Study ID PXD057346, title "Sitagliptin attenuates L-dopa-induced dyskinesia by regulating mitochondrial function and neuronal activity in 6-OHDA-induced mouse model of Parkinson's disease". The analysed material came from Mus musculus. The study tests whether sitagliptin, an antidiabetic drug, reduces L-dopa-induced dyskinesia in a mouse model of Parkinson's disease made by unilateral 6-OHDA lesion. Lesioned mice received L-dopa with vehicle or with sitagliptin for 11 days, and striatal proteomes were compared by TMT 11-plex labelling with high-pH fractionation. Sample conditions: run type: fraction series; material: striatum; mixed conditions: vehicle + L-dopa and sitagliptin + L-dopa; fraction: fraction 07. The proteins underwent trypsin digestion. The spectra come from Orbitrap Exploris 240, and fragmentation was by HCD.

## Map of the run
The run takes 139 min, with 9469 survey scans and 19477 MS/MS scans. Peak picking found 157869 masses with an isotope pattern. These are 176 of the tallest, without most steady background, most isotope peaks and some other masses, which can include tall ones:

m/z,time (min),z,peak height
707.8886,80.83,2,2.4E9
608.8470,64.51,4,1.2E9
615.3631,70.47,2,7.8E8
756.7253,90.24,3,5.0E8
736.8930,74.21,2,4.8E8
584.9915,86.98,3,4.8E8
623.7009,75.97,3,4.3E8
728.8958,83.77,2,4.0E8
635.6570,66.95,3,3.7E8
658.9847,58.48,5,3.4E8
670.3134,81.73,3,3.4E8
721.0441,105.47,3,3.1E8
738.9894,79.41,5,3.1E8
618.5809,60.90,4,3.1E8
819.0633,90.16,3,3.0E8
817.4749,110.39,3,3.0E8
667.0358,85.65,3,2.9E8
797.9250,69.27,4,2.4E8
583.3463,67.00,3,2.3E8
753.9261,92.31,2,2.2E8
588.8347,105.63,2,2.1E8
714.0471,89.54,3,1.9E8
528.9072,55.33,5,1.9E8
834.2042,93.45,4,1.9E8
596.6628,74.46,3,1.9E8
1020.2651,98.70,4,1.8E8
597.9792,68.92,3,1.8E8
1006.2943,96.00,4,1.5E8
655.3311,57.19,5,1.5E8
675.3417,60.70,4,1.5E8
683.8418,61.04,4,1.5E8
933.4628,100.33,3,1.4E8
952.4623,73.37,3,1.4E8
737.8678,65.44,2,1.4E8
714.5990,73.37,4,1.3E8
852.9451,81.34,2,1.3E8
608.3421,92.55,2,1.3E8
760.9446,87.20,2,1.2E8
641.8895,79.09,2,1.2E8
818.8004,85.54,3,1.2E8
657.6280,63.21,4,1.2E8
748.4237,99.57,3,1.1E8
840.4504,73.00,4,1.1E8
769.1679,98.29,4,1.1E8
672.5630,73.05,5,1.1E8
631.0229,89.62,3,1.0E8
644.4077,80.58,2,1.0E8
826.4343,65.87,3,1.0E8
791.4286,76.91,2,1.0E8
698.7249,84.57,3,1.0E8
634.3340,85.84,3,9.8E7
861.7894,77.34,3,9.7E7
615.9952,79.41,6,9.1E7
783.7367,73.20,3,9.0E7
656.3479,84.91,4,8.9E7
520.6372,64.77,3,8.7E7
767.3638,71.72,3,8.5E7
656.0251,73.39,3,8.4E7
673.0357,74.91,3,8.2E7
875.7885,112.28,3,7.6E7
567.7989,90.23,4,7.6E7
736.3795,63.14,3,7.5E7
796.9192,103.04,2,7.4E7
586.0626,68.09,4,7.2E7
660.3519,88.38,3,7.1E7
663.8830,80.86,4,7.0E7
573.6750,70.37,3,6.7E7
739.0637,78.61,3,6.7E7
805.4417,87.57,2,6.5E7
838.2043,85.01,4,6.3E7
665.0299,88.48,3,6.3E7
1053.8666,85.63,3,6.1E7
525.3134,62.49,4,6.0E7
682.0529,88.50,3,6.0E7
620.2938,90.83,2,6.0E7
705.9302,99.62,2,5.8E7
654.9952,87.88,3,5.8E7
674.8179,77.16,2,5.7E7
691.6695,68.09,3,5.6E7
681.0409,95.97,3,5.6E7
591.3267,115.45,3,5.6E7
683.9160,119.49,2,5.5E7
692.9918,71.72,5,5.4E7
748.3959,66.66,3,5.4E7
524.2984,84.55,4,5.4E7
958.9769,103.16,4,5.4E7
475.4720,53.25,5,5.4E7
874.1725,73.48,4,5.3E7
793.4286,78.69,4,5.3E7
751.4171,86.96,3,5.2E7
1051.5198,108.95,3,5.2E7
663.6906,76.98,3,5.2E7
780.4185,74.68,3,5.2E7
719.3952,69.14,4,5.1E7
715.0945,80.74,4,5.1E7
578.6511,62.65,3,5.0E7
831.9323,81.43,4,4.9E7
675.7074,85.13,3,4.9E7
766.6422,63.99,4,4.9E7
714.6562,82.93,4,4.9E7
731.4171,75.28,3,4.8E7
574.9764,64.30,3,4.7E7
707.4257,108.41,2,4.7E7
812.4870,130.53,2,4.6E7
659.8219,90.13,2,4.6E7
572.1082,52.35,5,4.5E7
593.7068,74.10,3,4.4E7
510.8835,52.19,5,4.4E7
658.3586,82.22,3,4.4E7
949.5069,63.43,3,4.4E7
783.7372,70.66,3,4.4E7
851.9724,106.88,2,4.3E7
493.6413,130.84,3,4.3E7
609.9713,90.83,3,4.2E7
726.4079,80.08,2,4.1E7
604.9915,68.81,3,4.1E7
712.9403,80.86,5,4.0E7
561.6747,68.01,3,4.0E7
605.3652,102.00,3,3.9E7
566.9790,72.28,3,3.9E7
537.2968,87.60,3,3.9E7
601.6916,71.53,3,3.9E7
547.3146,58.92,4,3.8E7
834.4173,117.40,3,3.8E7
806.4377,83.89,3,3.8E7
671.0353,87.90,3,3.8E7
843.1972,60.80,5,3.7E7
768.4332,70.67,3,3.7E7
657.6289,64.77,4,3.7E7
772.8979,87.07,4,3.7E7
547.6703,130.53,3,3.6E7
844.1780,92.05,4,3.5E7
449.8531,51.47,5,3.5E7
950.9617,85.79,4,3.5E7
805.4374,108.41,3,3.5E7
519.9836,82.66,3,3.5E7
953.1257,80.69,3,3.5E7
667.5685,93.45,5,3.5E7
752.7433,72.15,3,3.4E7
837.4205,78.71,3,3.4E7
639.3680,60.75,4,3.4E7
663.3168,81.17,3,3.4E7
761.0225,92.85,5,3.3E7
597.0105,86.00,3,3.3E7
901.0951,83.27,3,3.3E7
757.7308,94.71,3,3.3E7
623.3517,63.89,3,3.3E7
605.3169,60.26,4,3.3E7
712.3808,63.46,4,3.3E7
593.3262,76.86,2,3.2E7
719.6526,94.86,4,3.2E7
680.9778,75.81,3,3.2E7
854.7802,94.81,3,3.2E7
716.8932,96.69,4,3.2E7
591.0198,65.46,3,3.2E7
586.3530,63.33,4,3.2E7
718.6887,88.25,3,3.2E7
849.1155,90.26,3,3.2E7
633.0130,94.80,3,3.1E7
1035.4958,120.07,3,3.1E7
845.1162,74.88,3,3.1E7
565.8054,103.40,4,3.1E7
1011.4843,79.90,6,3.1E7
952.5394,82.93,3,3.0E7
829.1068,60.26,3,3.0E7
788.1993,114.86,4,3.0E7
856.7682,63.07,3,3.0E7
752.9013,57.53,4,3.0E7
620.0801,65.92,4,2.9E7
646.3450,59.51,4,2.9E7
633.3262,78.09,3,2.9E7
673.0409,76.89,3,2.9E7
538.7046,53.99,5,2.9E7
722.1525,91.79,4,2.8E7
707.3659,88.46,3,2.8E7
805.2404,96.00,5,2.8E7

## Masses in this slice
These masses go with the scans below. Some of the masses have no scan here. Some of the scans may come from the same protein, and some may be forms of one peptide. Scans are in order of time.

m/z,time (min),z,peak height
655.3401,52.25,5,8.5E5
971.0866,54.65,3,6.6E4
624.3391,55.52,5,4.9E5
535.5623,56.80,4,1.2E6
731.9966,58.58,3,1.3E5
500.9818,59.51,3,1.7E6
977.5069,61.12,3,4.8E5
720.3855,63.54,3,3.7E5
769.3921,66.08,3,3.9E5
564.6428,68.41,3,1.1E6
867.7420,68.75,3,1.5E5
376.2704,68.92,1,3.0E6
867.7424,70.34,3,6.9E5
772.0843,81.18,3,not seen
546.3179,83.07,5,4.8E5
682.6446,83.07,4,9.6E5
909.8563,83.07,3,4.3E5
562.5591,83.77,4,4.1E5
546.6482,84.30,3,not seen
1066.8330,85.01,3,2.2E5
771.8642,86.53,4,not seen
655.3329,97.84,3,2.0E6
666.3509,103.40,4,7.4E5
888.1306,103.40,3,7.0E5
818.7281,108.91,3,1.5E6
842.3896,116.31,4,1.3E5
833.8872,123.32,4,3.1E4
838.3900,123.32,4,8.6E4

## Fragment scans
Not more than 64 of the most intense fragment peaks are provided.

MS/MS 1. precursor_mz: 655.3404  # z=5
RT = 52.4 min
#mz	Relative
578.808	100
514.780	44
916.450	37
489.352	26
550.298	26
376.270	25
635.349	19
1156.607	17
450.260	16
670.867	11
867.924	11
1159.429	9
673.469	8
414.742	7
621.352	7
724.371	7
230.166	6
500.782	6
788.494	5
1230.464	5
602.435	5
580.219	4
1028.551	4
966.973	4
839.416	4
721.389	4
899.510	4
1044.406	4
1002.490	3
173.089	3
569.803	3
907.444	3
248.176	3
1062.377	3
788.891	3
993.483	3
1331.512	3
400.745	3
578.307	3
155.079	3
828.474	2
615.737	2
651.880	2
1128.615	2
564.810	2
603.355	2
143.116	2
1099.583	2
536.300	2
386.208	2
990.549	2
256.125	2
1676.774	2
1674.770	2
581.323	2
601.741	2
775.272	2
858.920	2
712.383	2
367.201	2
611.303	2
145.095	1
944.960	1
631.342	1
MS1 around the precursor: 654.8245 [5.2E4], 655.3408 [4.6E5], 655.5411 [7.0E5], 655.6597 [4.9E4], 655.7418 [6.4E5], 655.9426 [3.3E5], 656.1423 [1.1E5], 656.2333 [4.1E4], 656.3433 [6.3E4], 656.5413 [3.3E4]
Ranking:
1) [TMT6plex]-RAAAASAAEAGIATPGTEGERDSDDALLK[TMT6plex] [99%]
Source protein: a variant or close relative of 26S proteasome non-ATPase regulatory subunit 4 (Psmd4, O35226)
Fragment annotation: 145.095 -> int. AT-CO, 155.079 -> int. PG, 173.089 -> int. AT, 230.166 -> whole tag, 256.125 -> int. TPG, 376.270 -> y1, 414.742 -> b7(2+), 450.260 -> b8(2+), 489.352 -> y2, 514.780 -> b9(2+), 550.298 -> b10(2+), 569.803 -> b11-H2O(2+), 578.808 -> b11(2+), 602.435 -> y3, 611.303 -> y15(3+), 631.342 -> y9(2+), 635.349 -> b12(2+), 670.867 -> b13(2+), 673.469 -> y4, 712.383 -> b14-H2O(2+), 721.389 -> b14(2+), 724.371 -> y11(2+), 788.494 -> y5, 788.891 -> y12(2+), 828.474 -> b7, 839.416 -> y13(2+), 858.920 -> y14-H2O(2+), 867.924 -> y14(2+), 899.510 -> b8, 907.444 -> y15-H2O(2+), 916.450 -> y15(2+), 966.973 -> y16(2+), 990.549 -> y7, 993.483 -> y17-H2O(2+), 1002.490 -> y17(2+), 1028.551 -> b9, 1099.583 -> b10, 1128.615 -> a11, 1156.607 -> b11

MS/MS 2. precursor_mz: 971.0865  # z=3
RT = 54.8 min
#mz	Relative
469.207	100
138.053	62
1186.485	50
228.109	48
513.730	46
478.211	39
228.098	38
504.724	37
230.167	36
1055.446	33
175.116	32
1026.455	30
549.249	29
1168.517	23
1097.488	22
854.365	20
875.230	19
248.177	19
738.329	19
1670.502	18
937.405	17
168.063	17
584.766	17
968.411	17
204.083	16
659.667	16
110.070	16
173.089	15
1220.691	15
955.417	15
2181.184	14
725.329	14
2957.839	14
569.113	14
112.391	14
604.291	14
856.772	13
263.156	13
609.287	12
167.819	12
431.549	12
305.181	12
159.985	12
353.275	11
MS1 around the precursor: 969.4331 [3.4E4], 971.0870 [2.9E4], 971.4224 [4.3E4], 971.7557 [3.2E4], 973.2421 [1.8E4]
Ranking:
1) [TMT6plex]-HDNEETAAAAEGSNVMSTEEATFDR [90%]
Source protein: Syndetin (Vps50, Q8CI71)
Fragment annotation: 110.070 -> immonium H, 173.089 -> int. TA, 175.116 -> y1, 230.167 -> whole tag, 469.207 -> b6-H2O(2+), 478.211 -> b6(2+), 504.724 -> b7-H2O(2+), 513.730 -> b7(2+), 549.249 -> b8(2+), 584.766 -> b9(2+), 609.287 -> y5, 725.329 -> b4, 738.329 -> y6, 854.365 -> b5, 937.405 -> b6-H2O, 955.417 -> b6, 968.411 -> y8, 1026.455 -> b7, 1055.446 -> y9, 1097.488 -> b8, 1168.517 -> b9, 1186.485 -> y10

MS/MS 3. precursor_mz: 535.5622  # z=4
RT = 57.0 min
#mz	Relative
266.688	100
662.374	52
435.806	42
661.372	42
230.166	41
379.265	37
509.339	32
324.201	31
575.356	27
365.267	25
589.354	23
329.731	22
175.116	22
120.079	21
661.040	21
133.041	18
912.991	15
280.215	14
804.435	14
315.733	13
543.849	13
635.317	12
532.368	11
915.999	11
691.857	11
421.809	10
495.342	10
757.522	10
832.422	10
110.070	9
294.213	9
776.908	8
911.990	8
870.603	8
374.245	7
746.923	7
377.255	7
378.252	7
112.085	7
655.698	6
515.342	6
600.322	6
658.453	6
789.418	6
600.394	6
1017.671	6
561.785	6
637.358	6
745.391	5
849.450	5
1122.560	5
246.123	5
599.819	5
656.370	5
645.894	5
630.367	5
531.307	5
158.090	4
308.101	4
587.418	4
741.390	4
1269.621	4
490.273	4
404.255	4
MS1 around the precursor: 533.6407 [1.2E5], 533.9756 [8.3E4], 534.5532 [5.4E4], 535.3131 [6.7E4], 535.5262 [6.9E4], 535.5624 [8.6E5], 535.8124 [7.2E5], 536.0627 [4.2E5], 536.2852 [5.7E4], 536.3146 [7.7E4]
Ranking:
1) [TMT6plex]-K[TMT6plex]AVLFC[Carbamidomethyl]LSDDK[TMT6plex]R [99%]
Source protein: Cofilin-2 (Cfl2, P45591)
Fragment annotation: 112.085 -> immonium R-NH3, 120.079 -> immonium F, 133.041 -> immonium C(cam), 158.090 -> y1-NH3, 175.116 -> y1, 230.166 -> whole tag, 266.688 -> y2(2+), 294.213 -> b1(2+), 308.101 -> int. FC[Carbamidomethyl], 324.201 -> y3(2+), 329.731 -> b2(2+), 379.265 -> b3(2+), 435.806 -> b4(2+), 509.339 -> b5(2+), 515.342 -> y2-NH3, 531.307 -> p-NH3(4+), 532.368 -> y2, 561.785 -> y7(2+), 587.418 -> b1, 589.354 -> b6(2+), 630.367 -> y3-NH3, 635.317 -> y8(2+), 645.894 -> b7(2+), 658.453 -> b2, 691.857 -> y9(2+), 741.390 -> y10(2+), 745.391 -> y4-NH3, 746.923 -> b9(2+), 757.522 -> b3, 776.908 -> y11(2+), 804.435 -> b10(2+), 832.422 -> y5-NH3, 849.450 -> y5, 870.603 -> b4, 1017.671 -> b5, 1122.560 -> y7, 1269.621 -> y8

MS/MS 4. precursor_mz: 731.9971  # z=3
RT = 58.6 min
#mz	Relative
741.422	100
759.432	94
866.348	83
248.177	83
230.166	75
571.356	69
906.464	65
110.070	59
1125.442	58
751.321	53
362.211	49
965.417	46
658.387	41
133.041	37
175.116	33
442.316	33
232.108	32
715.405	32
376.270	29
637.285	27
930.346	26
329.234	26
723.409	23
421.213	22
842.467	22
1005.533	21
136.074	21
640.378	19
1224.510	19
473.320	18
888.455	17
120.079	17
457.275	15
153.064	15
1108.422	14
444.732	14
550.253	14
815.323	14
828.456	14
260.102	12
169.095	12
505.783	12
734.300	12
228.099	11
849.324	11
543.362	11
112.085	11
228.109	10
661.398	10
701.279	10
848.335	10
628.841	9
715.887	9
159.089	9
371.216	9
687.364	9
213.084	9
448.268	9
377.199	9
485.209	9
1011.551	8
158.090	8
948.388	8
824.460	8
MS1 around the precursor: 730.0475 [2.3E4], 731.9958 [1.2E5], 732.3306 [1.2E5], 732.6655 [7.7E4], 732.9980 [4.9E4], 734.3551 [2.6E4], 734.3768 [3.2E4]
Ranking:
1) [TMT6plex]-VLESTM[Oxidation]VC[Carbamidomethyl]VDNSEYM[Oxidation]R [99%]
Source protein: 26S proteasome non-ATPase regulatory subunit 4 (Psmd4, O35226)
Fragment annotation: 112.085 -> immonium R-NH3, 133.041 -> immonium C(cam), 136.074 -> immonium Y, 153.064 -> y2-NH3(2+), 158.090 -> y1-NH3, 175.116 -> y1, 230.166 -> whole tag, 329.234 -> b1, 421.213 -> y3-CH4SO, 442.316 -> b2, 485.209 -> y3, 543.362 -> a3, 550.253 -> y4-CH4SO, 571.356 -> b3, 637.285 -> y5-CH4SO, 640.378 -> b4-H2O, 658.387 -> b4, 701.279 -> y5, 741.422 -> b5-H2O, 751.321 -> y6-CH4SO, 759.432 -> b5, 815.323 -> y6, 842.467 -> b6-CH4SO, 866.348 -> y7-CH4SO, 888.455 -> b6-H2O, 906.464 -> b6, 930.346 -> y7, 965.417 -> y8-CH4SO, 1005.533 -> b7, 1125.442 -> y9-CH4SO, 1224.510 -> y10-CH4SO

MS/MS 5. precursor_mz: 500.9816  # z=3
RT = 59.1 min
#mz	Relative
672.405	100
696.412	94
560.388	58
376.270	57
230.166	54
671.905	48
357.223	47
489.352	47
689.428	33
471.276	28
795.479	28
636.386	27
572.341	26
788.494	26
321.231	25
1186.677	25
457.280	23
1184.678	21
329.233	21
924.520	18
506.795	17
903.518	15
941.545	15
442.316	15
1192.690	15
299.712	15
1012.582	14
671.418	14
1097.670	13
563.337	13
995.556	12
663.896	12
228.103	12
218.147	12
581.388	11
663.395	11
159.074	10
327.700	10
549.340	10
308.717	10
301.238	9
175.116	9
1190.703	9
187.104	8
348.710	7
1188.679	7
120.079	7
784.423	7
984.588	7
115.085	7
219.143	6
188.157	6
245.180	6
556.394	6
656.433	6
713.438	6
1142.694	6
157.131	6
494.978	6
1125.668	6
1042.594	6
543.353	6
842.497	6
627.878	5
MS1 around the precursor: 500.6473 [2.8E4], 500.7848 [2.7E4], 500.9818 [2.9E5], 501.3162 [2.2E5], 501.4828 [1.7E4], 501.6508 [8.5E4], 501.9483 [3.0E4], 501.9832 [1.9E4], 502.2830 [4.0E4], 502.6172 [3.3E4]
Ranking:
1) [TMT6plex]-VLRDVEALK[TMT6plex] [99%]
Source protein: Conserved oligomeric Golgi complex subunit 7 (Cog7, Q3UM29)
Fragment annotation: 230.166 -> whole tag, 245.180 -> y2(2+), 299.712 -> b3(2+), 301.238 -> a1, 329.233 -> b1, 348.710 -> b4-NH3(2+), 357.223 -> b4(2+), 376.270 -> y1, 442.316 -> b2, 471.276 -> b6(2+), 489.352 -> y2, 494.978 -> p-H2O(3+), 506.795 -> b7(2+), 560.388 -> y3, 563.337 -> b8(2+), 581.388 -> b3-NH3, 671.418 -> y4-H2O, 672.405 -> y4-NH3, 689.428 -> y4, 696.412 -> b4-NH3, 713.438 -> b4, 788.494 -> y5, 795.479 -> b5-NH3, 903.518 -> y6, 924.520 -> b6-NH3, 941.545 -> b6, 984.588 -> a7, 995.556 -> b7-NH3, 1012.582 -> b7, 1042.594 -> y7-NH3, 1097.670 -> a8, 1125.668 -> b8

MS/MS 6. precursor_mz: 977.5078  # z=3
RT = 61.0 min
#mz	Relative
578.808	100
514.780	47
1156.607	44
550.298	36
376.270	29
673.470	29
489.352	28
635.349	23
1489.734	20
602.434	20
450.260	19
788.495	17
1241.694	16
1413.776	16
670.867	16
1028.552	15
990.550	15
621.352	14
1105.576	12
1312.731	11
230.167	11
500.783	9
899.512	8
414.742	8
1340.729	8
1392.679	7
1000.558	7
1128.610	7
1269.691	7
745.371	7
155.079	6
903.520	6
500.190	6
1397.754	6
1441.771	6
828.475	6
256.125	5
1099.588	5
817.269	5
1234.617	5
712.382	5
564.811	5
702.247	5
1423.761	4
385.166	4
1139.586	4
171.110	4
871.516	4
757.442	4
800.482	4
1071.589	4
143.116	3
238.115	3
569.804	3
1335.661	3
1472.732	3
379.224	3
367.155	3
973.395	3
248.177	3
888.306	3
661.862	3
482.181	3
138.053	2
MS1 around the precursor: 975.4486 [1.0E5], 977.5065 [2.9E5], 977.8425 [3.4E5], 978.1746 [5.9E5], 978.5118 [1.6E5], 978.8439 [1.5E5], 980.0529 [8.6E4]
Ranking:
1) [TMT6plex]-RAAAASAAEAGIATPGTEDSDDALLK[TMT6plex] [99%]
Source protein: 26S proteasome non-ATPase regulatory subunit 4 (Psmd4, O35226)
Fragment annotation: 143.116 -> int. GI-CO, 155.079 -> int. PG, 171.110 -> int. GI, 230.167 -> whole tag, 238.115 -> int. TPG-H2O, 256.125 -> int. TPG, 376.270 -> y1, 379.224 -> b6(2+), 385.166 -> int. PGTE, 414.742 -> b7(2+), 450.260 -> b8(2+), 489.352 -> y2, 500.190 -> int. PGTED, 514.780 -> b9(2+), 550.298 -> b10(2+), 569.804 -> b11-H2O(2+), 578.808 -> b11(2+), 602.434 -> y3, 635.349 -> b12(2+), 661.862 -> b13-H2O(2+), 670.867 -> b13(2+), 673.470 -> y4, 712.382 -> b14-H2O(2+), 745.371 -> y12(2+), 757.442 -> b6, 788.495 -> y5, 800.482 -> a7, 828.475 -> b7, 871.516 -> a8, 899.512 -> b8, 903.520 -> y6, 990.550 -> y7, 1000.558 -> a9, 1028.552 -> b9, 1071.589 -> a10, 1099.588 -> b10, 1105.576 -> y8, 1128.610 -> a11, 1139.586 -> b11-NH3, 1156.607 -> b11, 1234.617 -> y9, 1241.694 -> a12, 1269.691 -> b12, 1312.731 -> a13, 1335.661 -> y10, 1340.729 -> b13, 1392.679 -> y11, 1413.776 -> a14, 1423.761 -> b14-H2O, 1441.771 -> b14, 1489.734 -> y12

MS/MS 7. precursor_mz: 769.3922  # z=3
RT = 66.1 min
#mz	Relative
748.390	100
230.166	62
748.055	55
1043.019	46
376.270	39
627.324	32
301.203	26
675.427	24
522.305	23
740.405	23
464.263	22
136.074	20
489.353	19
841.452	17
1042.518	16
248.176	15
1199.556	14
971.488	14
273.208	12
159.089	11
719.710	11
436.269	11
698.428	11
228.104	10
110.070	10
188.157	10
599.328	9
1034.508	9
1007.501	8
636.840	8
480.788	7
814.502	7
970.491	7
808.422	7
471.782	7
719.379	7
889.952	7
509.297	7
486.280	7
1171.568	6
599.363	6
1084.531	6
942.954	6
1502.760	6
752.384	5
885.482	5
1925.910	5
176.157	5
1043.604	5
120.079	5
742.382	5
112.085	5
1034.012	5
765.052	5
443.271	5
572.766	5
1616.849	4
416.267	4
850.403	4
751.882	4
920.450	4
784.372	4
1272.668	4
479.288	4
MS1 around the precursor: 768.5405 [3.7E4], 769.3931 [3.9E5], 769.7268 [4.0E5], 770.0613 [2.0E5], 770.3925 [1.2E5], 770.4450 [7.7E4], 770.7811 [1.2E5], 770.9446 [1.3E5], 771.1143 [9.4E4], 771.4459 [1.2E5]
Ranking:
1) [TMT6plex]-AYYLTENDM[Oxidation]ERWIK[TMT6plex] [99%]
Source protein: Syndetin (Vps50, Q8CI71)
Fragment annotation: 112.085 -> immonium R-NH3, 136.074 -> immonium Y, 159.089 -> immonium W, 230.166 -> whole tag, 273.208 -> a1, 301.203 -> b1, 376.270 -> y1, 416.267 -> y4(2+), 436.269 -> a2, 464.263 -> b2, 471.782 -> y5-H2O(2+), 480.788 -> y5(2+), 489.353 -> y2, 599.328 -> a3, 627.324 -> b3, 675.427 -> y3, 740.405 -> b4, 748.055 -> p-CH4SO(3+), 748.390 -> p-CH4SO(3+) 13C, 814.502 -> y4-NH3, 841.452 -> b5, 970.491 -> b6, 1043.604 -> y6-CH4SO, 1084.531 -> b7, 1171.568 -> a8, 1199.556 -> b8, 1272.668 -> y8-CH4SO, 1502.760 -> y10-CH4SO

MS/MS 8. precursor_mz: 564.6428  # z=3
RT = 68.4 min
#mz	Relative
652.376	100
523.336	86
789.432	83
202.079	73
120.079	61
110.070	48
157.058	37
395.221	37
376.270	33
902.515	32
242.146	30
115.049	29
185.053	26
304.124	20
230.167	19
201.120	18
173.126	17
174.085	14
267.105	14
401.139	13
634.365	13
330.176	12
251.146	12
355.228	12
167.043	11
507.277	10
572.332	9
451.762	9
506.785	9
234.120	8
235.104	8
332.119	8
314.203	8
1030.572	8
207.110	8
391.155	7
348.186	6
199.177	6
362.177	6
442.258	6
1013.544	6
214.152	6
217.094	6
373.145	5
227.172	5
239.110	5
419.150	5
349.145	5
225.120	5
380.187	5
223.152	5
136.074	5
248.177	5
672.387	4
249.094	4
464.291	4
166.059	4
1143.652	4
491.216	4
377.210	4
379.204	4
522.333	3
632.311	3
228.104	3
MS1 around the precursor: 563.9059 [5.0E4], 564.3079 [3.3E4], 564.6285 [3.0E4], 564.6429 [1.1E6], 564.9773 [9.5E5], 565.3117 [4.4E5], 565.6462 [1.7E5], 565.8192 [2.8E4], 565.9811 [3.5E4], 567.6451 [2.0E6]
Ranking:
1) SNFSILQLHEFK[TMT6plex] [99%]
Source protein: Syndetin (Vps50, Q8CI71)
Fragment annotation: 110.070 -> immonium H, 120.079 -> immonium F, 173.126 -> int. SI-CO, 174.085 -> a2, 185.053 -> b2-NH3, 199.177 -> int. IL-CO, 201.120 -> int. SI, 202.079 -> b2, 207.110 -> int. FS-CO, 214.152 -> int. LQ-CO, 217.094 -> int. FS-H2O, 223.152 -> int. LH-CO, 227.172 -> int. IL, 230.167 -> whole tag, 235.104 -> int. FS, 239.110 -> int. HE-CO, 242.146 -> int. LQ, 249.094 -> int. HE-H2O, 251.146 -> int. LH, 267.105 -> int. HE, 314.203 -> int. SIL, 330.176 -> int. FSI-H2O, 332.119 -> b3-NH3, 348.186 -> int. FSI, 349.145 -> b3, 355.228 -> int. ILQ, 362.177 -> int. LHE-H2O, 376.270 -> y1, 379.204 -> int. QLH, 380.187 -> int. LHE, 395.221 -> y4(2+), 419.150 -> b4-NH3, 442.258 -> int. SILQ, 451.762 -> y5(2+), 506.785 -> y6-H2O(2+), 507.277 -> y6-NH3(2+), 523.336 -> y2, 572.332 -> y7(2+), 634.365 -> y3-H2O, 652.376 -> y3, 672.387 -> y9(2+), 789.432 -> y4, 902.515 -> y5, 1013.544 -> y6-NH3, 1030.572 -> y6, 1143.652 -> y7

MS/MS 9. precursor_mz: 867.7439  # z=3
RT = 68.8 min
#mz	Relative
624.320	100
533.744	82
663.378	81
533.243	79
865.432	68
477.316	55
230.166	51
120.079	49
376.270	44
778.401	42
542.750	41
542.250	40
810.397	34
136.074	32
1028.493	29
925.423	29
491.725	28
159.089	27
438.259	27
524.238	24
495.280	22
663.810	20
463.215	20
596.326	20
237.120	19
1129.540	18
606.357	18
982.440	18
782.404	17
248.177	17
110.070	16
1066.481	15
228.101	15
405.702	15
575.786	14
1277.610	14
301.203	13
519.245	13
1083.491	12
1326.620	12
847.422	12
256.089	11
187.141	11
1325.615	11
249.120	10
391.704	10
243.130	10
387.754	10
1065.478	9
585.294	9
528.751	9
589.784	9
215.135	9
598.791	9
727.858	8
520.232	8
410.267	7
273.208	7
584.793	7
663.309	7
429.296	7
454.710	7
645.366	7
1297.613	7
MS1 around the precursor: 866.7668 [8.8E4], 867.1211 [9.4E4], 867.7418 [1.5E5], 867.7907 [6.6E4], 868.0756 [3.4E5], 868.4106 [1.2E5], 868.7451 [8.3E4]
Ranking:
1) [TMT6plex]-AHGEWN[Deamidated]GTLEFTYSN[Deamidated]GETK[TMT6plex] [99%]
Source protein: Oxysterol-binding protein-related protein 10 (Osbpl10, S4R1M9)
Fragment annotation: 110.070 -> immonium H, 120.079 -> immonium F, 136.074 -> immonium Y, 159.089 -> immonium W, 187.141 -> int. TL-CO, 215.135 -> int. TL, 230.166 -> whole tag, 243.130 -> int. LE, 249.120 -> int. FT, 273.208 -> a1, 301.203 -> b1, 376.270 -> y1, 405.702 -> b5(2+), 410.267 -> a2, 438.259 -> b2, 463.215 -> b6(2+), 477.316 -> y2, 491.725 -> b7(2+), 495.280 -> b3, 533.243 -> b8-H2O(2+), 533.744 -> b8-H2O(2+) 13C, 542.250 -> b8(2+), 542.750 -> b8(2+) 13C, 589.784 -> b9-H2O(2+), 596.326 -> a4, 598.791 -> b9(2+), 606.357 -> y3, 624.320 -> b4, 645.366 -> y4-H2O, 663.309 -> b10(2+), 663.378 -> y4, 778.401 -> y5, 782.404 -> a5, 810.397 -> b5, 847.422 -> y6-H2O, 865.432 -> y6, 925.423 -> b6, 982.440 -> b7, 1028.493 -> y7, 1065.478 -> b8-H2O, 1083.491 -> b8, 1129.540 -> y8, 1297.613 -> a10, 1325.615 -> b10, 1326.620 -> b10 13C

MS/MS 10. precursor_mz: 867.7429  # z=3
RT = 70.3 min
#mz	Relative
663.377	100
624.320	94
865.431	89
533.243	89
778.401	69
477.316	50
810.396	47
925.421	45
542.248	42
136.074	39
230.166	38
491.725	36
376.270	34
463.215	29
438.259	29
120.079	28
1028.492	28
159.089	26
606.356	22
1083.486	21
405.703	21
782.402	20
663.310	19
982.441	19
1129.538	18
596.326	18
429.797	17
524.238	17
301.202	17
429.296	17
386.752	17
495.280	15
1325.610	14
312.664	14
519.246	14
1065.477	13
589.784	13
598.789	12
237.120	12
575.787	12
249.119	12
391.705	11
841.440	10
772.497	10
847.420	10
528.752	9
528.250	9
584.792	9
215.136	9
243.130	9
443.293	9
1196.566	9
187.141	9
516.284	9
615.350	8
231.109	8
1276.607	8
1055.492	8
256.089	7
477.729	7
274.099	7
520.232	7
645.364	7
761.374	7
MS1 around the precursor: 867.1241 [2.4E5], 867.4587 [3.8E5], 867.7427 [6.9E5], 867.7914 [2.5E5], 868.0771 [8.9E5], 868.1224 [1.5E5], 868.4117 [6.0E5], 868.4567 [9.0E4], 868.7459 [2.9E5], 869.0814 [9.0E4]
The same precursor as scan 9, but 2 min later. Recurring here: that scan's y1, y2, y3, y4, y5, y6, y7 and y8.
Ranking:
1) [TMT6plex]-AHGEWN[Deamidated]GTLEFTYSN[Deamidated]GETK[TMT6plex] [99%]
Source protein: Oxysterol-binding protein-related protein 10 (Osbpl10, S4R1M9)
Fragment annotation: 120.079 -> immonium F, 136.074 -> immonium Y, 159.089 -> immonium W, 187.141 -> int. TL-CO, 215.136 -> int. TL, 230.166 -> whole tag, 231.109 -> int. FT-H2O, 243.130 -> int. LE, 249.119 -> int. FT, 256.089 -> int. N[Deamidated]GT-H2O, 274.099 -> int. N[Deamidated]GT, 301.202 -> b1, 312.664 -> b4(2+), 376.270 -> y1, 405.703 -> b5(2+), 438.259 -> b2, 463.215 -> b6(2+), 477.316 -> y2, 491.725 -> b7(2+), 495.280 -> b3, 533.243 -> b8-H2O(2+), 542.248 -> b8(2+), 589.784 -> b9-H2O(2+), 596.326 -> a4, 598.789 -> b9(2+), 606.356 -> y3, 624.320 -> b4, 645.364 -> y4-H2O, 663.310 -> b10(2+), 663.377 -> y4, 761.374 -> y5-NH3, 778.401 -> y5, 782.402 -> a5, 810.396 -> b5, 847.420 -> y6-H2O, 865.431 -> y6, 925.421 -> b6, 982.441 -> b7, 1028.492 -> y7, 1055.492 -> a8, 1065.477 -> b8-H2O, 1083.486 -> b8, 1129.538 -> y8, 1196.566 -> b9, 1276.607 -> y9, 1325.610 -> b10

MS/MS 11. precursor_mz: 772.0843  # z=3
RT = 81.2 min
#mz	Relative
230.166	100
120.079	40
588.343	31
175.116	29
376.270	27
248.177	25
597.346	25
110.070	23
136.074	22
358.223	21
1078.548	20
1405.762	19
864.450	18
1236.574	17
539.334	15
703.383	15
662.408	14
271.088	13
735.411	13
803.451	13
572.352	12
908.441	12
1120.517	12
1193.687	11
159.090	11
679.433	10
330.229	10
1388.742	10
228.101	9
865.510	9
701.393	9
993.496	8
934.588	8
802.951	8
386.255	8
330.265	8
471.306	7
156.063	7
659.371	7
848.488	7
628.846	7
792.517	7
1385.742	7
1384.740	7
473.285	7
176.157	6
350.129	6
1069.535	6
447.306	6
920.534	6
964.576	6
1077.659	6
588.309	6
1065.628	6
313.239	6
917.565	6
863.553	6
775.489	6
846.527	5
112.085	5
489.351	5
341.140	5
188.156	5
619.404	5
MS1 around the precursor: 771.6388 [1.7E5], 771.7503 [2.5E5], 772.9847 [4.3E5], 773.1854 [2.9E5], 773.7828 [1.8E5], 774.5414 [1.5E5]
Ranking:
1) [TMT6plex]-QLTYEEQDLVWK[TMT6plex]FR picked at isotope +1 [99%]
Source protein: Phosphatidylinositol 3-kinase catalytic subunit type 3 (Pik3c3, Q6PF93)
Fragment annotation: 112.085 -> immonium R-NH3, 120.079 -> immonium F, 136.074 -> immonium Y, 159.090 -> immonium W, 175.116 -> y1, 230.166 -> whole tag, 330.229 -> a1, 358.223 -> b1, 471.306 -> b2, 539.334 -> y6(2+), 572.352 -> b3, 662.408 -> y3-NH3, 679.433 -> y3, 735.411 -> b4, 848.488 -> y4-NH3, 864.450 -> b5, 865.510 -> y4, 964.576 -> y5, 993.496 -> b6, 1077.659 -> y6, 1236.574 -> b8

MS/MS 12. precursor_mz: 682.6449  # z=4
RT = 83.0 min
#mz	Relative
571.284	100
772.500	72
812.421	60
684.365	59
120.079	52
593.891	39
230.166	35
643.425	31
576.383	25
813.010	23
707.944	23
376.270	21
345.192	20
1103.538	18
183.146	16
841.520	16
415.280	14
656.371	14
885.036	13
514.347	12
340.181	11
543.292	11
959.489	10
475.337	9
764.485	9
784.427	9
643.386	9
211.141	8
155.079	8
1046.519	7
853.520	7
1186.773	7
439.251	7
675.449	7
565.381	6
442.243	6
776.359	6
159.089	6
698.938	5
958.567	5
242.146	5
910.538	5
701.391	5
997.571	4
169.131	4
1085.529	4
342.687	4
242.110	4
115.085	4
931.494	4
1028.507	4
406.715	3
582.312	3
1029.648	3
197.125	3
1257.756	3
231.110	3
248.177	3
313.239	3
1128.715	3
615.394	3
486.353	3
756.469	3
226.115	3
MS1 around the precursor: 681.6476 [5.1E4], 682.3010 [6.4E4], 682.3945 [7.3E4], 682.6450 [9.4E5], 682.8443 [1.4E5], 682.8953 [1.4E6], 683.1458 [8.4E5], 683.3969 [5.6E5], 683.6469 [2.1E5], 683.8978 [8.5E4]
Ranking:
1) [TMT6plex]-DPEIQFSGPLEVGK[TMT6plex]PVTVK[TMT6plex] [99%]
Source protein: Vascular cell adhesion protein 1 (Vcam1, P29533)
Fragment annotation: 120.079 -> immonium F, 155.079 -> int. GP, 169.131 -> int. PV-CO, 183.146 -> int. PL-CO, 197.125 -> int. PV, 211.141 -> int. PL, 230.166 -> whole tag, 242.110 -> int. SGP, 242.146 -> int. IQ, 340.181 -> int. PEI, 345.192 -> b1, 376.270 -> y1, 415.280 -> int. GK[TMT6plex], 439.251 -> int. PLEV, 442.243 -> b2, 475.337 -> y2, 514.347 -> int. VGK[TMT6plex], 543.292 -> a3, 565.381 -> y6(2+), 571.284 -> b3, 576.383 -> y3, 593.891 -> y7(2+), 643.386 -> int. EVGK[TMT6plex], 643.425 -> y8(2+), 656.371 -> a4, 675.449 -> y4, 684.365 -> b4, 698.938 -> y9-H2O(2+), 707.944 -> y9(2+), 764.485 -> y10(2+), 772.500 -> y5, 784.427 -> a5, 812.421 -> b5, 813.010 -> y11(2+), 841.520 -> y12(2+), 853.520 -> int. PLEVGK[TMT6plex], 885.036 -> y13(2+), 931.494 -> a6, 958.567 -> y14(2+), 959.489 -> b6, 1028.507 -> b7-H2O, 1046.519 -> b7, 1085.529 -> b8-H2O, 1103.538 -> b8, 1186.773 -> y7

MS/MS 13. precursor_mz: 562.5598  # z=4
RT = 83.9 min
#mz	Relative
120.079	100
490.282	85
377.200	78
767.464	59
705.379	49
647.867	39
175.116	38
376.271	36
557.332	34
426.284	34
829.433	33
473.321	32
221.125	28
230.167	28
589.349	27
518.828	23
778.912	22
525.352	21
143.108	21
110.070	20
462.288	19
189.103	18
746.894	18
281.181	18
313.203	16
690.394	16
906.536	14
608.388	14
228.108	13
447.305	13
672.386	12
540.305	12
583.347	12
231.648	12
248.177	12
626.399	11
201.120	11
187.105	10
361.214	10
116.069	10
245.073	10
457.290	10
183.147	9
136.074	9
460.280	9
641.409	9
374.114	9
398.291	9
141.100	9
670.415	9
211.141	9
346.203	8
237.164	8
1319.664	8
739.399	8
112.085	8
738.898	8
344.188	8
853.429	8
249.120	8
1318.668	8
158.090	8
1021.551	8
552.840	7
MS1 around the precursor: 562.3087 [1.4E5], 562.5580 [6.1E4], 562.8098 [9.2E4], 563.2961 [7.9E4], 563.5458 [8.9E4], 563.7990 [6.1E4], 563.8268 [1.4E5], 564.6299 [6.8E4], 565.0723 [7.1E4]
Ranking:
1) [TMT6plex]-M[Oxidation]LVTFDEELRPLPVSVR picked at isotope +1 [99%]
Source protein: 26S proteasome non-ATPase regulatory subunit 2 (Psmd2, Q8VDM4)
Fragment annotation: 112.085 -> immonium R-NH3, 120.079 -> immonium F, 158.090 -> y1-NH3, 175.116 -> y1, 183.147 -> int. PL-CO, 187.105 -> int. VS, 201.120 -> int. VT, 211.141 -> int. PL, 221.125 -> int. TF-CO, 230.167 -> whole tag, 245.073 -> int. DE, 249.120 -> int. TF, 344.188 -> y3-NH3, 361.214 -> y3, 374.114 -> int. DEE, 377.200 -> b1, 426.284 -> b2-CH4SO, 460.280 -> y4, 462.288 -> y8(2+), 490.282 -> b2, 518.828 -> y9(2+), 525.352 -> b3-CH4SO, 540.305 -> y5-NH3, 557.332 -> y5, 583.347 -> y10(2+), 589.349 -> b3, 626.399 -> b4-CH4SO, 647.867 -> y11(2+), 670.415 -> y6, 672.386 -> b4-H2O, 690.394 -> b4, 705.379 -> y12(2+), 767.464 -> y7, 778.912 -> y13(2+), 829.433 -> y14(2+), 906.536 -> y8-NH3

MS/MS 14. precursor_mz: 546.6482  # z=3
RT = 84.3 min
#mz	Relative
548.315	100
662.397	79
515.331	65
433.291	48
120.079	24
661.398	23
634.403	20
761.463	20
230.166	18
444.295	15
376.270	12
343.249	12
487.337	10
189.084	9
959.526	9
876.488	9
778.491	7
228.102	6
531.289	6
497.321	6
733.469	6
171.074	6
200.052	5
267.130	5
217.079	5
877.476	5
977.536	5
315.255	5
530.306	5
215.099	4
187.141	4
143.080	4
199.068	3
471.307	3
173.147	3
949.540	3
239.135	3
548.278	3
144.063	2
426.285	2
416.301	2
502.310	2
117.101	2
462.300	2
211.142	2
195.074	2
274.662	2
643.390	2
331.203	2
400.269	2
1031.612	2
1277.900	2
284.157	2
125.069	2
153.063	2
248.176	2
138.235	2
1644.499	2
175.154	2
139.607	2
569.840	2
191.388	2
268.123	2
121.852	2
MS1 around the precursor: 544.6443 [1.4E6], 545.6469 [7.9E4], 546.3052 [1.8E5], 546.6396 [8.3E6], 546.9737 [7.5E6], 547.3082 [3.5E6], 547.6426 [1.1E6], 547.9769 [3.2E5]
Ranking:
1) [TMT6plex]-LTAFVN[Deamidated]TLN[Deamidated]GK[TMT6plex] [99%]
Source protein: 26S proteasome non-ATPase regulatory subunit 4 (Psmd4, O35226)
Fragment annotation: 120.079 -> immonium F, 189.084 -> int. N[Deamidated]T-CO, 199.068 -> int. N[Deamidated]T-H2O, 215.099 -> int. VN[Deamidated], 217.079 -> int. N[Deamidated]T, 230.166 -> whole tag, 274.662 -> y3(2+), 315.255 -> a1, 331.203 -> y4(2+), 343.249 -> b1, 376.270 -> y1, 416.301 -> a2, 426.285 -> b2-H2O, 433.291 -> y2, 444.295 -> b2, 487.337 -> a3, 497.321 -> b3-H2O, 515.331 -> b3, 530.306 -> y3-H2O, 531.289 -> y3-NH3, 548.315 -> y3, 634.403 -> a4, 643.390 -> y4-H2O, 661.398 -> y4, 662.397 -> b4, 733.469 -> a5, 761.463 -> b5, 876.488 -> b6, 877.476 -> y6, 949.540 -> a7, 959.526 -> b7-H2O, 977.536 -> b7

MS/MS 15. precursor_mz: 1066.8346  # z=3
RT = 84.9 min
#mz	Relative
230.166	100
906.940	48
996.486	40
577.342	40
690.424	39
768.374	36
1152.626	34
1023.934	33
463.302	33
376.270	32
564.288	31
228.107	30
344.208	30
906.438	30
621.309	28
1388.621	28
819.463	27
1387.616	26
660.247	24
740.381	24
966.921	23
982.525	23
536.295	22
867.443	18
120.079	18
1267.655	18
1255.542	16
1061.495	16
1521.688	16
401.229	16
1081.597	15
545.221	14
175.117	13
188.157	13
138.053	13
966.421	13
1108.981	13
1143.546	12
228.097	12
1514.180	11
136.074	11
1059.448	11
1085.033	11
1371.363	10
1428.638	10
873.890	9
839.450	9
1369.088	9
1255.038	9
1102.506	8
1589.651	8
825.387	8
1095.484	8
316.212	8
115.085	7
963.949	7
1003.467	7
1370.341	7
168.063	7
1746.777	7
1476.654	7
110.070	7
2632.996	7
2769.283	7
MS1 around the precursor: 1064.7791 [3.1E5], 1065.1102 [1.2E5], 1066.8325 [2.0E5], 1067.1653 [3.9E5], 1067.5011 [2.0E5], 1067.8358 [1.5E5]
Ranking:
1) [TMT6plex]-NGYGFVEFEDSRDADDAVYELNSK[TMT6plex] [99%]
Source protein: Serine/arginine-rich splicing factor 6 (Srsf6, Q3TWW8)
Fragment annotation: 120.079 -> immonium F, 136.074 -> immonium Y, 230.166 -> whole tag, 316.212 -> a1, 344.208 -> b1, 376.270 -> y1, 401.229 -> b2, 463.302 -> y2, 536.295 -> a3, 564.288 -> b3, 577.342 -> y3, 621.309 -> b4, 690.424 -> y4, 740.381 -> a5, 768.374 -> b5, 819.463 -> y5, 839.450 -> a6, 867.443 -> b6, 906.438 -> y14(2+), 906.940 -> y14(2+) 13C, 963.949 -> y15(2+), 966.421 -> b15(2+), 966.921 -> b15(2+) 13C, 982.525 -> y6, 996.486 -> b7, 1023.934 -> b16(2+), 1059.448 -> b17(2+), 1081.597 -> y7, 1108.981 -> b18(2+), 1143.546 -> b8, 1152.626 -> y8, 1255.038 -> b20(2+), 1255.542 -> b20(2+) 13C, 1267.655 -> y9, 1387.616 -> b10, 1388.621 -> b10 13C

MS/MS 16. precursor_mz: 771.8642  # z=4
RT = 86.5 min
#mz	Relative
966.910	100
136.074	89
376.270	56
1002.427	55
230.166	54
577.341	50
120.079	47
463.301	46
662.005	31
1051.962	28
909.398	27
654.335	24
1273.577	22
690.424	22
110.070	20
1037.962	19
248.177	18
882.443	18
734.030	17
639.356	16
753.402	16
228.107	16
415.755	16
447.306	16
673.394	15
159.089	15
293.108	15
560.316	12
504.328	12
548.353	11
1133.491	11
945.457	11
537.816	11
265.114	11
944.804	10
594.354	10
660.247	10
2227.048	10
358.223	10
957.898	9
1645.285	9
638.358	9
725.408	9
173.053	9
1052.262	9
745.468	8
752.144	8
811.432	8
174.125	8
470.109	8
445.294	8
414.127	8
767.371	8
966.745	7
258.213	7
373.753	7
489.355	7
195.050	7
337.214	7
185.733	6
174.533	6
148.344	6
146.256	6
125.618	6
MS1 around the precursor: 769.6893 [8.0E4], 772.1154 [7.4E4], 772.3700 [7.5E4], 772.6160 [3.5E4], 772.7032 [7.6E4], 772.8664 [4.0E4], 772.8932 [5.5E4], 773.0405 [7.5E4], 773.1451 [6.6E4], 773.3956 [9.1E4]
Against scan 15, this peptide measures about 114.05 Da lighter. Recurring here: that scan's y1, y2, y3 and y4. Moved by the same mass, divided by the ion's charge: scan 15's b5 to 654.335 (b4 here), b6 to 753.402 (b5 here), b7 to 882.443 (b6 here), b10 to 1273.577 (b9 here), b15(2+) to 909.398 (b14(2+) here).
Ranking:
1) [TMT6plex]-GYGFVEFEDSRDADDAVYELNSK[TMT6plex] [99%]
Source protein: Serine/arginine-rich splicing factor 6 (Srsf6, Q3TWW8)
Fragment annotation: 120.079 -> immonium F, 136.074 -> immonium Y, 230.166 -> whole tag, 265.114 -> int. YE-CO, 293.108 -> int. YE, 376.270 -> y1, 445.294 -> y2-H2O, 463.301 -> y2, 560.316 -> y3-NH3, 577.341 -> y3, 654.335 -> b4, 673.394 -> y4-NH3, 690.424 -> y4, 725.408 -> a5, 753.402 -> b5, 882.443 -> b6, 909.398 -> b14(2+), 957.898 -> b15-H2O(2+), 966.910 -> b15(2+), 1002.427 -> b16(2+), 1051.962 -> b17(2+), 1133.491 -> b18(2+), 1273.577 -> b9

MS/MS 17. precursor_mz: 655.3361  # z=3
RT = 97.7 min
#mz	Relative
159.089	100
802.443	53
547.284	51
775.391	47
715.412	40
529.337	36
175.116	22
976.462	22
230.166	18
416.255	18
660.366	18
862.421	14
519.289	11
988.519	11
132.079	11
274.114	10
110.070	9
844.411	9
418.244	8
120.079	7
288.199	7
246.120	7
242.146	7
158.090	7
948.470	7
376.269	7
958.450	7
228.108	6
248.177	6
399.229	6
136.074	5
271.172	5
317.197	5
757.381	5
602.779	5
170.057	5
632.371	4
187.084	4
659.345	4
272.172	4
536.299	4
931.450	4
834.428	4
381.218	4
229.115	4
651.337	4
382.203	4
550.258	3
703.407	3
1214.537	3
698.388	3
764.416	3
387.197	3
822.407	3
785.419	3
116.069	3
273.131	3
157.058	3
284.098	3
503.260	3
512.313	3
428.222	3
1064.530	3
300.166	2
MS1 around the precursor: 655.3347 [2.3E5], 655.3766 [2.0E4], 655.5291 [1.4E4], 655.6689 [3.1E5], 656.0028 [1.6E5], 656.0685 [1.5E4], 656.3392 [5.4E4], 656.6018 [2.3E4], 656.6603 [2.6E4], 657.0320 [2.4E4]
Ranking:
1) [TMT6plex]-STELDSNWSWLQLR [90%]
Source protein: ADP-ribosylation factor GTPase-activating protein 2 (Arfgap2, Q99K28)
Fragment annotation: 158.090 -> y1-NH3, 159.089 -> immonium W, 175.116 -> y1, 229.115 -> int. LD, 230.166 -> whole tag, 242.146 -> int. LQ, 246.120 -> int. WS-CO, 271.172 -> y2-NH3, 272.172 -> int. WL-CO, 274.114 -> int. WS, 288.199 -> y2, 300.166 -> int. WL, 317.197 -> b1, 387.197 -> int. SWL, 399.229 -> y3-NH3, 416.255 -> y3, 418.244 -> b2, 428.222 -> int. WLQ, 512.313 -> y4-NH3, 519.289 -> a3, 529.337 -> y4, 547.284 -> b3, 632.371 -> a4, 660.366 -> b4, 698.388 -> y5-NH3, 715.412 -> y5, 757.381 -> b5-H2O, 775.391 -> b5, 785.419 -> y6-NH3, 802.443 -> y6, 834.428 -> a6, 844.411 -> b6-H2O, 862.421 -> b6, 948.470 -> a7, 958.450 -> b7-H2O, 976.462 -> b7, 988.519 -> y7

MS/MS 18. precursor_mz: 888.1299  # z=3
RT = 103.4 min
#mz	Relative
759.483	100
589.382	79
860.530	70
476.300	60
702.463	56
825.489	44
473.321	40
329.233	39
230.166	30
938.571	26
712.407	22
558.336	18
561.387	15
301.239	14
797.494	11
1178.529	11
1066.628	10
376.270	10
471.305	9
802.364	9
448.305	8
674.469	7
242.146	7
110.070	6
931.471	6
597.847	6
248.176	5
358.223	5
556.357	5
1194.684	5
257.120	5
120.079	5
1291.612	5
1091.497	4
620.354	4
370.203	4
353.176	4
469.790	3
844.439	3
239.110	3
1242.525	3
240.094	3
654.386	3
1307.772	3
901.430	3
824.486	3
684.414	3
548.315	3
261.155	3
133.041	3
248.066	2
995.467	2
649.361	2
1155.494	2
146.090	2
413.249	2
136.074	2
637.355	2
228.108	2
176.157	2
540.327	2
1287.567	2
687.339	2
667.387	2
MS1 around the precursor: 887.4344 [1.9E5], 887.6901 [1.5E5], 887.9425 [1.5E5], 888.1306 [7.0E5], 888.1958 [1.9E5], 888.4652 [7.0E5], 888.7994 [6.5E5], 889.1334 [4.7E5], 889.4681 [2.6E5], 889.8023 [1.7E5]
Ranking:
1) [TMT6plex]-QLSPGIIQQLLSC[Carbamidomethyl]SC[Carbamidomethyl]QM[Oxidation]PK[TMT6plex] [99%]
Source protein: Zinc transporter ZIP12 (Slc39a12, Q5FWH7)
Fragment annotation: 133.041 -> immonium C(cam), 230.166 -> whole tag, 358.223 -> b1, 370.203 -> int. IQQ, 376.270 -> y1, 471.305 -> b2, 473.321 -> y2, 540.327 -> b3-H2O, 556.357 -> y3-CH4SO, 558.336 -> b3, 620.354 -> y3, 637.355 -> int. PGIIQQ, 684.414 -> a5, 712.407 -> b5, 797.494 -> a6, 825.489 -> b6, 844.439 -> y5-CH4SO, 931.471 -> y6-CH4SO, 938.571 -> b7, 995.467 -> y6, 1066.628 -> b8, 1091.497 -> y7-CH4SO, 1155.494 -> y7, 1178.529 -> y8-CH4SO, 1194.684 -> b9, 1242.525 -> y8, 1291.612 -> y9-CH4SO, 1307.772 -> b10

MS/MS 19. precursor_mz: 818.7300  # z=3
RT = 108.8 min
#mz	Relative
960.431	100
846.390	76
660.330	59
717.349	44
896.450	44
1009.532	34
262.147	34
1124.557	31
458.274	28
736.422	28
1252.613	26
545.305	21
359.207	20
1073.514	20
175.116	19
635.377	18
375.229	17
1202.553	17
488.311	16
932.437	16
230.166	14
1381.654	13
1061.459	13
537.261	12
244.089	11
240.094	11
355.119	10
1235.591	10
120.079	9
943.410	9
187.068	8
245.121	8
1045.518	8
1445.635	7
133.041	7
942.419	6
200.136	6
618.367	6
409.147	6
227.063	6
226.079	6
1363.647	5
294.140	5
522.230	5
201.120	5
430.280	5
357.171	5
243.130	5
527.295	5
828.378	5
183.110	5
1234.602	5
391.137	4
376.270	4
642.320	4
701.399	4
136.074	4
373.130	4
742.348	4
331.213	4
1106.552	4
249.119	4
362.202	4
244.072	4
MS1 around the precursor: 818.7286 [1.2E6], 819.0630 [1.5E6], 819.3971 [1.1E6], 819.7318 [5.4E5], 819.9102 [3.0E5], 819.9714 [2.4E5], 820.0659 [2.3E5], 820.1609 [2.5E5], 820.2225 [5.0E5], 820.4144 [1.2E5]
Ranking:
1) [TMT6plex]-EVSDGENLEQDLC[Carbamidomethyl]TFLISR [99%]
Source protein: Phosphatidylinositol 3-kinase catalytic subunit type 3 (Pik3c3, Q6PF93)
Fragment annotation: 120.079 -> immonium F, 133.041 -> immonium C(cam), 175.116 -> y1, 183.110 -> int. IS-H2O, 187.068 -> int. GE, 201.120 -> int. IS, 226.079 -> int. EN-H2O, 230.166 -> whole tag, 243.130 -> int. LE, 244.089 -> int. EN, 245.121 -> y2-NH3, 249.119 -> int. TF, 262.147 -> y2, 331.213 -> a1, 355.119 -> int. EQD-H2O, 357.171 -> int. ENL, 359.207 -> b1, 362.202 -> int. TFL, 373.130 -> int. EQD, 375.229 -> y3, 391.137 -> int. C[Carbamidomethyl]TF-H2O, 409.147 -> int. C[Carbamidomethyl]TF, 430.280 -> a2, 458.274 -> b2, 488.311 -> y4, 522.230 -> int. LC[Carbamidomethyl]TF, 527.295 -> b3-H2O, 545.305 -> b3, 635.377 -> y5, 642.320 -> b4-H2O, 660.330 -> b4, 717.349 -> b5, 736.422 -> y6, 828.378 -> b6-H2O, 846.390 -> b6, 896.450 -> y7, 932.437 -> a7, 942.419 -> b7-H2O, 943.410 -> b7-NH3, 960.431 -> b7, 1009.532 -> y8, 1045.518 -> a8, 1073.514 -> b8, 1106.552 -> y9-H2O, 1124.557 -> y9, 1202.553 -> b9, 1234.602 -> y10-H2O, 1235.591 -> y10-NH3, 1252.613 -> y10, 1363.647 -> y11-H2O, 1381.654 -> y11, 1445.635 -> b11

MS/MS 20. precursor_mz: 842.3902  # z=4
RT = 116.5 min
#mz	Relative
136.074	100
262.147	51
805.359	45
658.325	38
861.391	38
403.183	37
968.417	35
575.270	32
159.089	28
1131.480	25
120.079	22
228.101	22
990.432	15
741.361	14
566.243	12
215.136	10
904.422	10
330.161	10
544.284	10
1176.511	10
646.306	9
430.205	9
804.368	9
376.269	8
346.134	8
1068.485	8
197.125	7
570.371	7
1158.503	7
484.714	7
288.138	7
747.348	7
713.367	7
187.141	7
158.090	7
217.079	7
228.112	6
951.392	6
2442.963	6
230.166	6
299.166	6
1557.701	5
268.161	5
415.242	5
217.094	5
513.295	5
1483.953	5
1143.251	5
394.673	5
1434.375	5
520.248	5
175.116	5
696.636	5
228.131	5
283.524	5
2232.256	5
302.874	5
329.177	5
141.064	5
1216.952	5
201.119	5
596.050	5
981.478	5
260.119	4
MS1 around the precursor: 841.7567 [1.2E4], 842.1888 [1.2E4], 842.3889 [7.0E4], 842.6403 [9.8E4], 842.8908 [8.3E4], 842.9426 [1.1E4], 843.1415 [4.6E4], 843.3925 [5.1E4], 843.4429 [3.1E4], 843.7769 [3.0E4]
Ranking:
1) [TMT6plex]-NAENM[Oxidation]YYFSELALTLNAWEGGTAPTDSR [90%]
Source protein: Oxysterol-binding protein 1 (Osbp, Q3B7Z2)
Fragment annotation: 120.079 -> immonium F, 136.074 -> immonium Y, 158.090 -> y1-NH3, 159.089 -> immonium W, 175.116 -> y1, 187.141 -> int. LT-CO, 197.125 -> int. LT-H2O, 215.136 -> int. LT, 217.079 -> int. SE, 228.131 -> int. LN, 230.166 -> whole tag, 262.147 -> y2, 288.138 -> y5(2+), 299.166 -> int. LNA, 329.177 -> int. TLN, 330.161 -> int. SEL, 415.242 -> b2, 544.284 -> b3, 575.270 -> y5, 646.306 -> y6, 658.325 -> b4, 741.361 -> b5-CH4SO, 747.348 -> y7, 804.368 -> y8, 805.359 -> b5, 861.391 -> y9, 904.422 -> b6-CH4SO, 951.392 -> b6-NH3, 968.417 -> b6, 990.432 -> y10, 1131.480 -> b7, 1158.503 -> y11-H2O, 1176.511 -> y11, 1557.701 -> y15-H2O

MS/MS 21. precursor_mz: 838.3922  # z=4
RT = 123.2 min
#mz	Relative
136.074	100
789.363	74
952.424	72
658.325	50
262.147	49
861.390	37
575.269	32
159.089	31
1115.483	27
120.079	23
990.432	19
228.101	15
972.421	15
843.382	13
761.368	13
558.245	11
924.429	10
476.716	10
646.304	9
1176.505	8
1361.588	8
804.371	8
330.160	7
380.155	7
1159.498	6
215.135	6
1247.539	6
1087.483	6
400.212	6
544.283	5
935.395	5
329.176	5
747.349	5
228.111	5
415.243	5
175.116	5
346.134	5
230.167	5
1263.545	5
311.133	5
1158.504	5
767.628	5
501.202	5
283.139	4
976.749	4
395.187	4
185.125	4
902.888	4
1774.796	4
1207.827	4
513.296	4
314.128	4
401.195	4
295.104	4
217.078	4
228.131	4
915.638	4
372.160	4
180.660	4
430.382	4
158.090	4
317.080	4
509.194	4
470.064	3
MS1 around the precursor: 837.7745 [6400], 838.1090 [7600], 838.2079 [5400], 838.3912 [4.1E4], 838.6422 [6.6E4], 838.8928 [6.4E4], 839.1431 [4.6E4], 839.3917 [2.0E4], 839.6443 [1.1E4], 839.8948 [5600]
Relative to scan 20, this peptide measures about 15.99 Da lighter. Shared peaks include that scan's y2, y5, y6, y7, y8, y9, y10 and y11. Moved by the same mass: scan 20's b5 to 789.363, b6 to 952.424, b7 to 1115.483.
Ranking:
1) [TMT6plex]-NAENMYYFSELALTLNAWEGGTAPTDSR [99%]
Source protein: Oxysterol-binding protein 1 (Osbp, Q3B7Z2)
Fragment annotation: 120.079 -> immonium F, 136.074 -> immonium Y, 158.090 -> y1-NH3, 159.089 -> immonium W, 175.116 -> y1, 185.125 -> int. LA, 215.135 -> int. LT, 217.078 -> int. SE, 228.131 -> int. LN, 230.167 -> whole tag, 262.147 -> y2, 283.139 -> int. YF-CO, 295.104 -> int. MY, 311.133 -> int. YF, 314.128 -> int. PTD, 329.176 -> int. TLN, 330.160 -> int. SEL, 372.160 -> int. NAW, 400.212 -> int. TLNA, 401.195 -> int. SELA, 415.243 -> b2, 501.202 -> int. NAWE, 544.283 -> b3, 558.245 -> y5-NH3, 575.269 -> y5, 646.304 -> y6, 658.325 -> b4, 747.349 -> y7, 761.368 -> a5, 789.363 -> b5, 804.371 -> y8, 843.382 -> y9-H2O, 861.390 -> y9, 924.429 -> a6, 935.395 -> b6-NH3, 952.424 -> b6, 972.421 -> y10-H2O, 990.432 -> y10, 1087.483 -> a7, 1115.483 -> b7, 1158.504 -> y11-H2O, 1159.498 -> y11-H2O 13C, 1176.505 -> y11, 1247.539 -> y12, 1361.588 -> y13

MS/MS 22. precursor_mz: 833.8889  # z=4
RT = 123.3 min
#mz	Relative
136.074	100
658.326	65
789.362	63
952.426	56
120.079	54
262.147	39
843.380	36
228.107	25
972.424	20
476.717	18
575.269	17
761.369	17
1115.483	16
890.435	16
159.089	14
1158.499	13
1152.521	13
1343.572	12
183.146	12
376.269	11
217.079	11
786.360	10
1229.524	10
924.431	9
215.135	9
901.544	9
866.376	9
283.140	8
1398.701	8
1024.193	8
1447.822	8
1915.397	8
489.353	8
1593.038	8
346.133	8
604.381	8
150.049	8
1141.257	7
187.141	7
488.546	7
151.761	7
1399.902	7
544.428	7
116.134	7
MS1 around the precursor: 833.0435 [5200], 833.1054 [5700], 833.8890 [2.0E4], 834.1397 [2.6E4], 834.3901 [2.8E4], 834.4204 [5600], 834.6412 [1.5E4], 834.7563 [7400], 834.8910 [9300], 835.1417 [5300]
Ranking:
1) [TMT6plex]-NAENMYYFSELALTLNAWEGGT[Dehydrated]APTDSR [35%]
2) other [65%]
Source protein: Oxysterol-binding protein 1 (Osbp, Q3B7Z2), if the peptide is right
Fragment annotation: 120.079 -> immonium F, 136.074 -> immonium Y, 159.089 -> immonium W, 187.141 -> int. LT-CO, 215.135 -> int. LT, 217.079 -> int. SE, 262.147 -> y2, 575.269 -> y5, 658.326 -> b4, 761.369 -> a5, 786.360 -> y8, 789.362 -> b5, 843.380 -> y9, 924.431 -> a6, 952.426 -> b6, 972.424 -> y10, 1115.483 -> b7, 1158.499 -> y11, 1229.524 -> y12, 1343.572 -> y13

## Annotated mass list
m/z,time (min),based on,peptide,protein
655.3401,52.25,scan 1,[TMT6plex]-RAAAASAAEAGIATPGTEGERDSDDALLK[TMT6plex],a variant or close relative of Psmd4
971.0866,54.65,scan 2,[TMT6plex]-HDNEETAAAAEGSNVMSTEEATFDR,Vps50
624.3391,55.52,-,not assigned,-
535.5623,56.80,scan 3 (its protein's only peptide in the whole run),[TMT6plex]-K[TMT6plex]AVLFC[Carbamidomethyl]LSDDK[TMT6plex]R,Cfl2 (rests on one peptide)
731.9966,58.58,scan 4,[TMT6plex]-VLESTM[Oxidation]VC[Carbamidomethyl]VDNSEYM[Oxidation]R,Psmd4
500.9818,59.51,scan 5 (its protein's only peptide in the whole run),[TMT6plex]-VLRDVEALK[TMT6plex],Cog7 (rests on one peptide)
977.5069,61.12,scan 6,[TMT6plex]-RAAAASAAEAGIATPGTEDSDDALLK[TMT6plex],Psmd4
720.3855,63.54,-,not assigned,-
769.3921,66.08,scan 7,[TMT6plex]-AYYLTENDM[Oxidation]ERWIK[TMT6plex],Vps50
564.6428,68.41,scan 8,SNFSILQLHEFK[TMT6plex],Vps50
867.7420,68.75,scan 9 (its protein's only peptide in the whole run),[TMT6plex]-AHGEWN[Deamidated]GTLEFTYSN[Deamidated]GETK[TMT6plex],Osbpl10 (rests on one peptide)
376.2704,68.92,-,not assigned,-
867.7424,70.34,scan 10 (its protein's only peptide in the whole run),[TMT6plex]-AHGEWN[Deamidated]GTLEFTYSN[Deamidated]GETK[TMT6plex],Osbpl10 (rests on one peptide)
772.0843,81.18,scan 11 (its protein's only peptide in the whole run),[TMT6plex]-QLTYEEQDLVWK[TMT6plex]FR picked at isotope +1,Pik3c3 (rests on one peptide)
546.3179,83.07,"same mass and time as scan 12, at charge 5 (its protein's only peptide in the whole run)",[TMT6plex]-DPEIQFSGPLEVGK[TMT6plex]PVTVK[TMT6plex],Vcam1 (rests on one peptide)
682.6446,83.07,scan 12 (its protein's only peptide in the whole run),[TMT6plex]-DPEIQFSGPLEVGK[TMT6plex]PVTVK[TMT6plex],Vcam1 (rests on one peptide)
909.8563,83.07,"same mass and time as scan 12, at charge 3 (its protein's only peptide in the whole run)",[TMT6plex]-DPEIQFSGPLEVGK[TMT6plex]PVTVK[TMT6plex],Vcam1 (rests on one peptide)
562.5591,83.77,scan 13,[TMT6plex]-M[Oxidation]LVTFDEELRPLPVSVR picked at isotope +1,Psmd2
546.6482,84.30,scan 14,[TMT6plex]-LTAFVN[Deamidated]TLN[Deamidated]GK[TMT6plex],Psmd4
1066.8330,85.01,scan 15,[TMT6plex]-NGYGFVEFEDSRDADDAVYELNSK[TMT6plex],Srsf6
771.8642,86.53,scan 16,[TMT6plex]-GYGFVEFEDSRDADDAVYELNSK[TMT6plex],Srsf6
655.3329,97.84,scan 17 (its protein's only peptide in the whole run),[TMT6plex]-STELDSNWSWLQLR,Arfgap2 (rests on one peptide)
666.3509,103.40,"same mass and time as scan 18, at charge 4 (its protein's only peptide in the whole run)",[TMT6plex]-QLSPGIIQQLLSC[Carbamidomethyl]SC[Carbamidomethyl]QM[Oxidation]PK[TMT6plex],Slc39a12 (rests on one peptide)
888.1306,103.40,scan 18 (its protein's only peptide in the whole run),[TMT6plex]-QLSPGIIQQLLSC[Carbamidomethyl]SC[Carbamidomethyl]QM[Oxidation]PK[TMT6plex],Slc39a12 (rests on one peptide)
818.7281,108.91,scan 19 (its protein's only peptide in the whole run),[TMT6plex]-EVSDGENLEQDLC[Carbamidomethyl]TFLISR,Pik3c3 (rests on one peptide)
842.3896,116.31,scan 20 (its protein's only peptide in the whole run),[TMT6plex]-NAENM[Oxidation]YYFSELALTLNAWEGGTAPTDSR,Osbp (rests on one peptide)
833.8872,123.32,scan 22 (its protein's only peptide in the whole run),[TMT6plex]-NAENMYYFSELALTLNAWEGGT[Dehydrated]APTDSR (only a guess),"Osbp, if the peptide is right (rests on one peptide)"
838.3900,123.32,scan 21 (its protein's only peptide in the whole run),[TMT6plex]-NAENMYYFSELALTLNAWEGGTAPTDSR,Osbp (rests on one peptide)

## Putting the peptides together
- Scans 1, 4, 6 and 14: 4 peptides of 26S proteasome non-ATPase regulatory subunit 4 (Psmd4, O35226) or of its close relatives.
- Scans 2, 7 and 8: 3 peptides of Syndetin (Vps50, Q8CI71). These scans cover residues 349-373, 476-487 and 909-922 of its 964 residues.
- Scans 11 and 19: 2 peptides of Phosphatidylinositol 3-kinase catalytic subunit type 3 (Pik3c3, Q6PF93). These scans cover residues 307-320 and 464-482 of its 887 residues.
- Scans 15 and 16: 2 peptides of Serine/arginine-rich splicing factor 6 (Srsf6, Q3TWW8). These scans cover residues 35-58 of its 339 residues.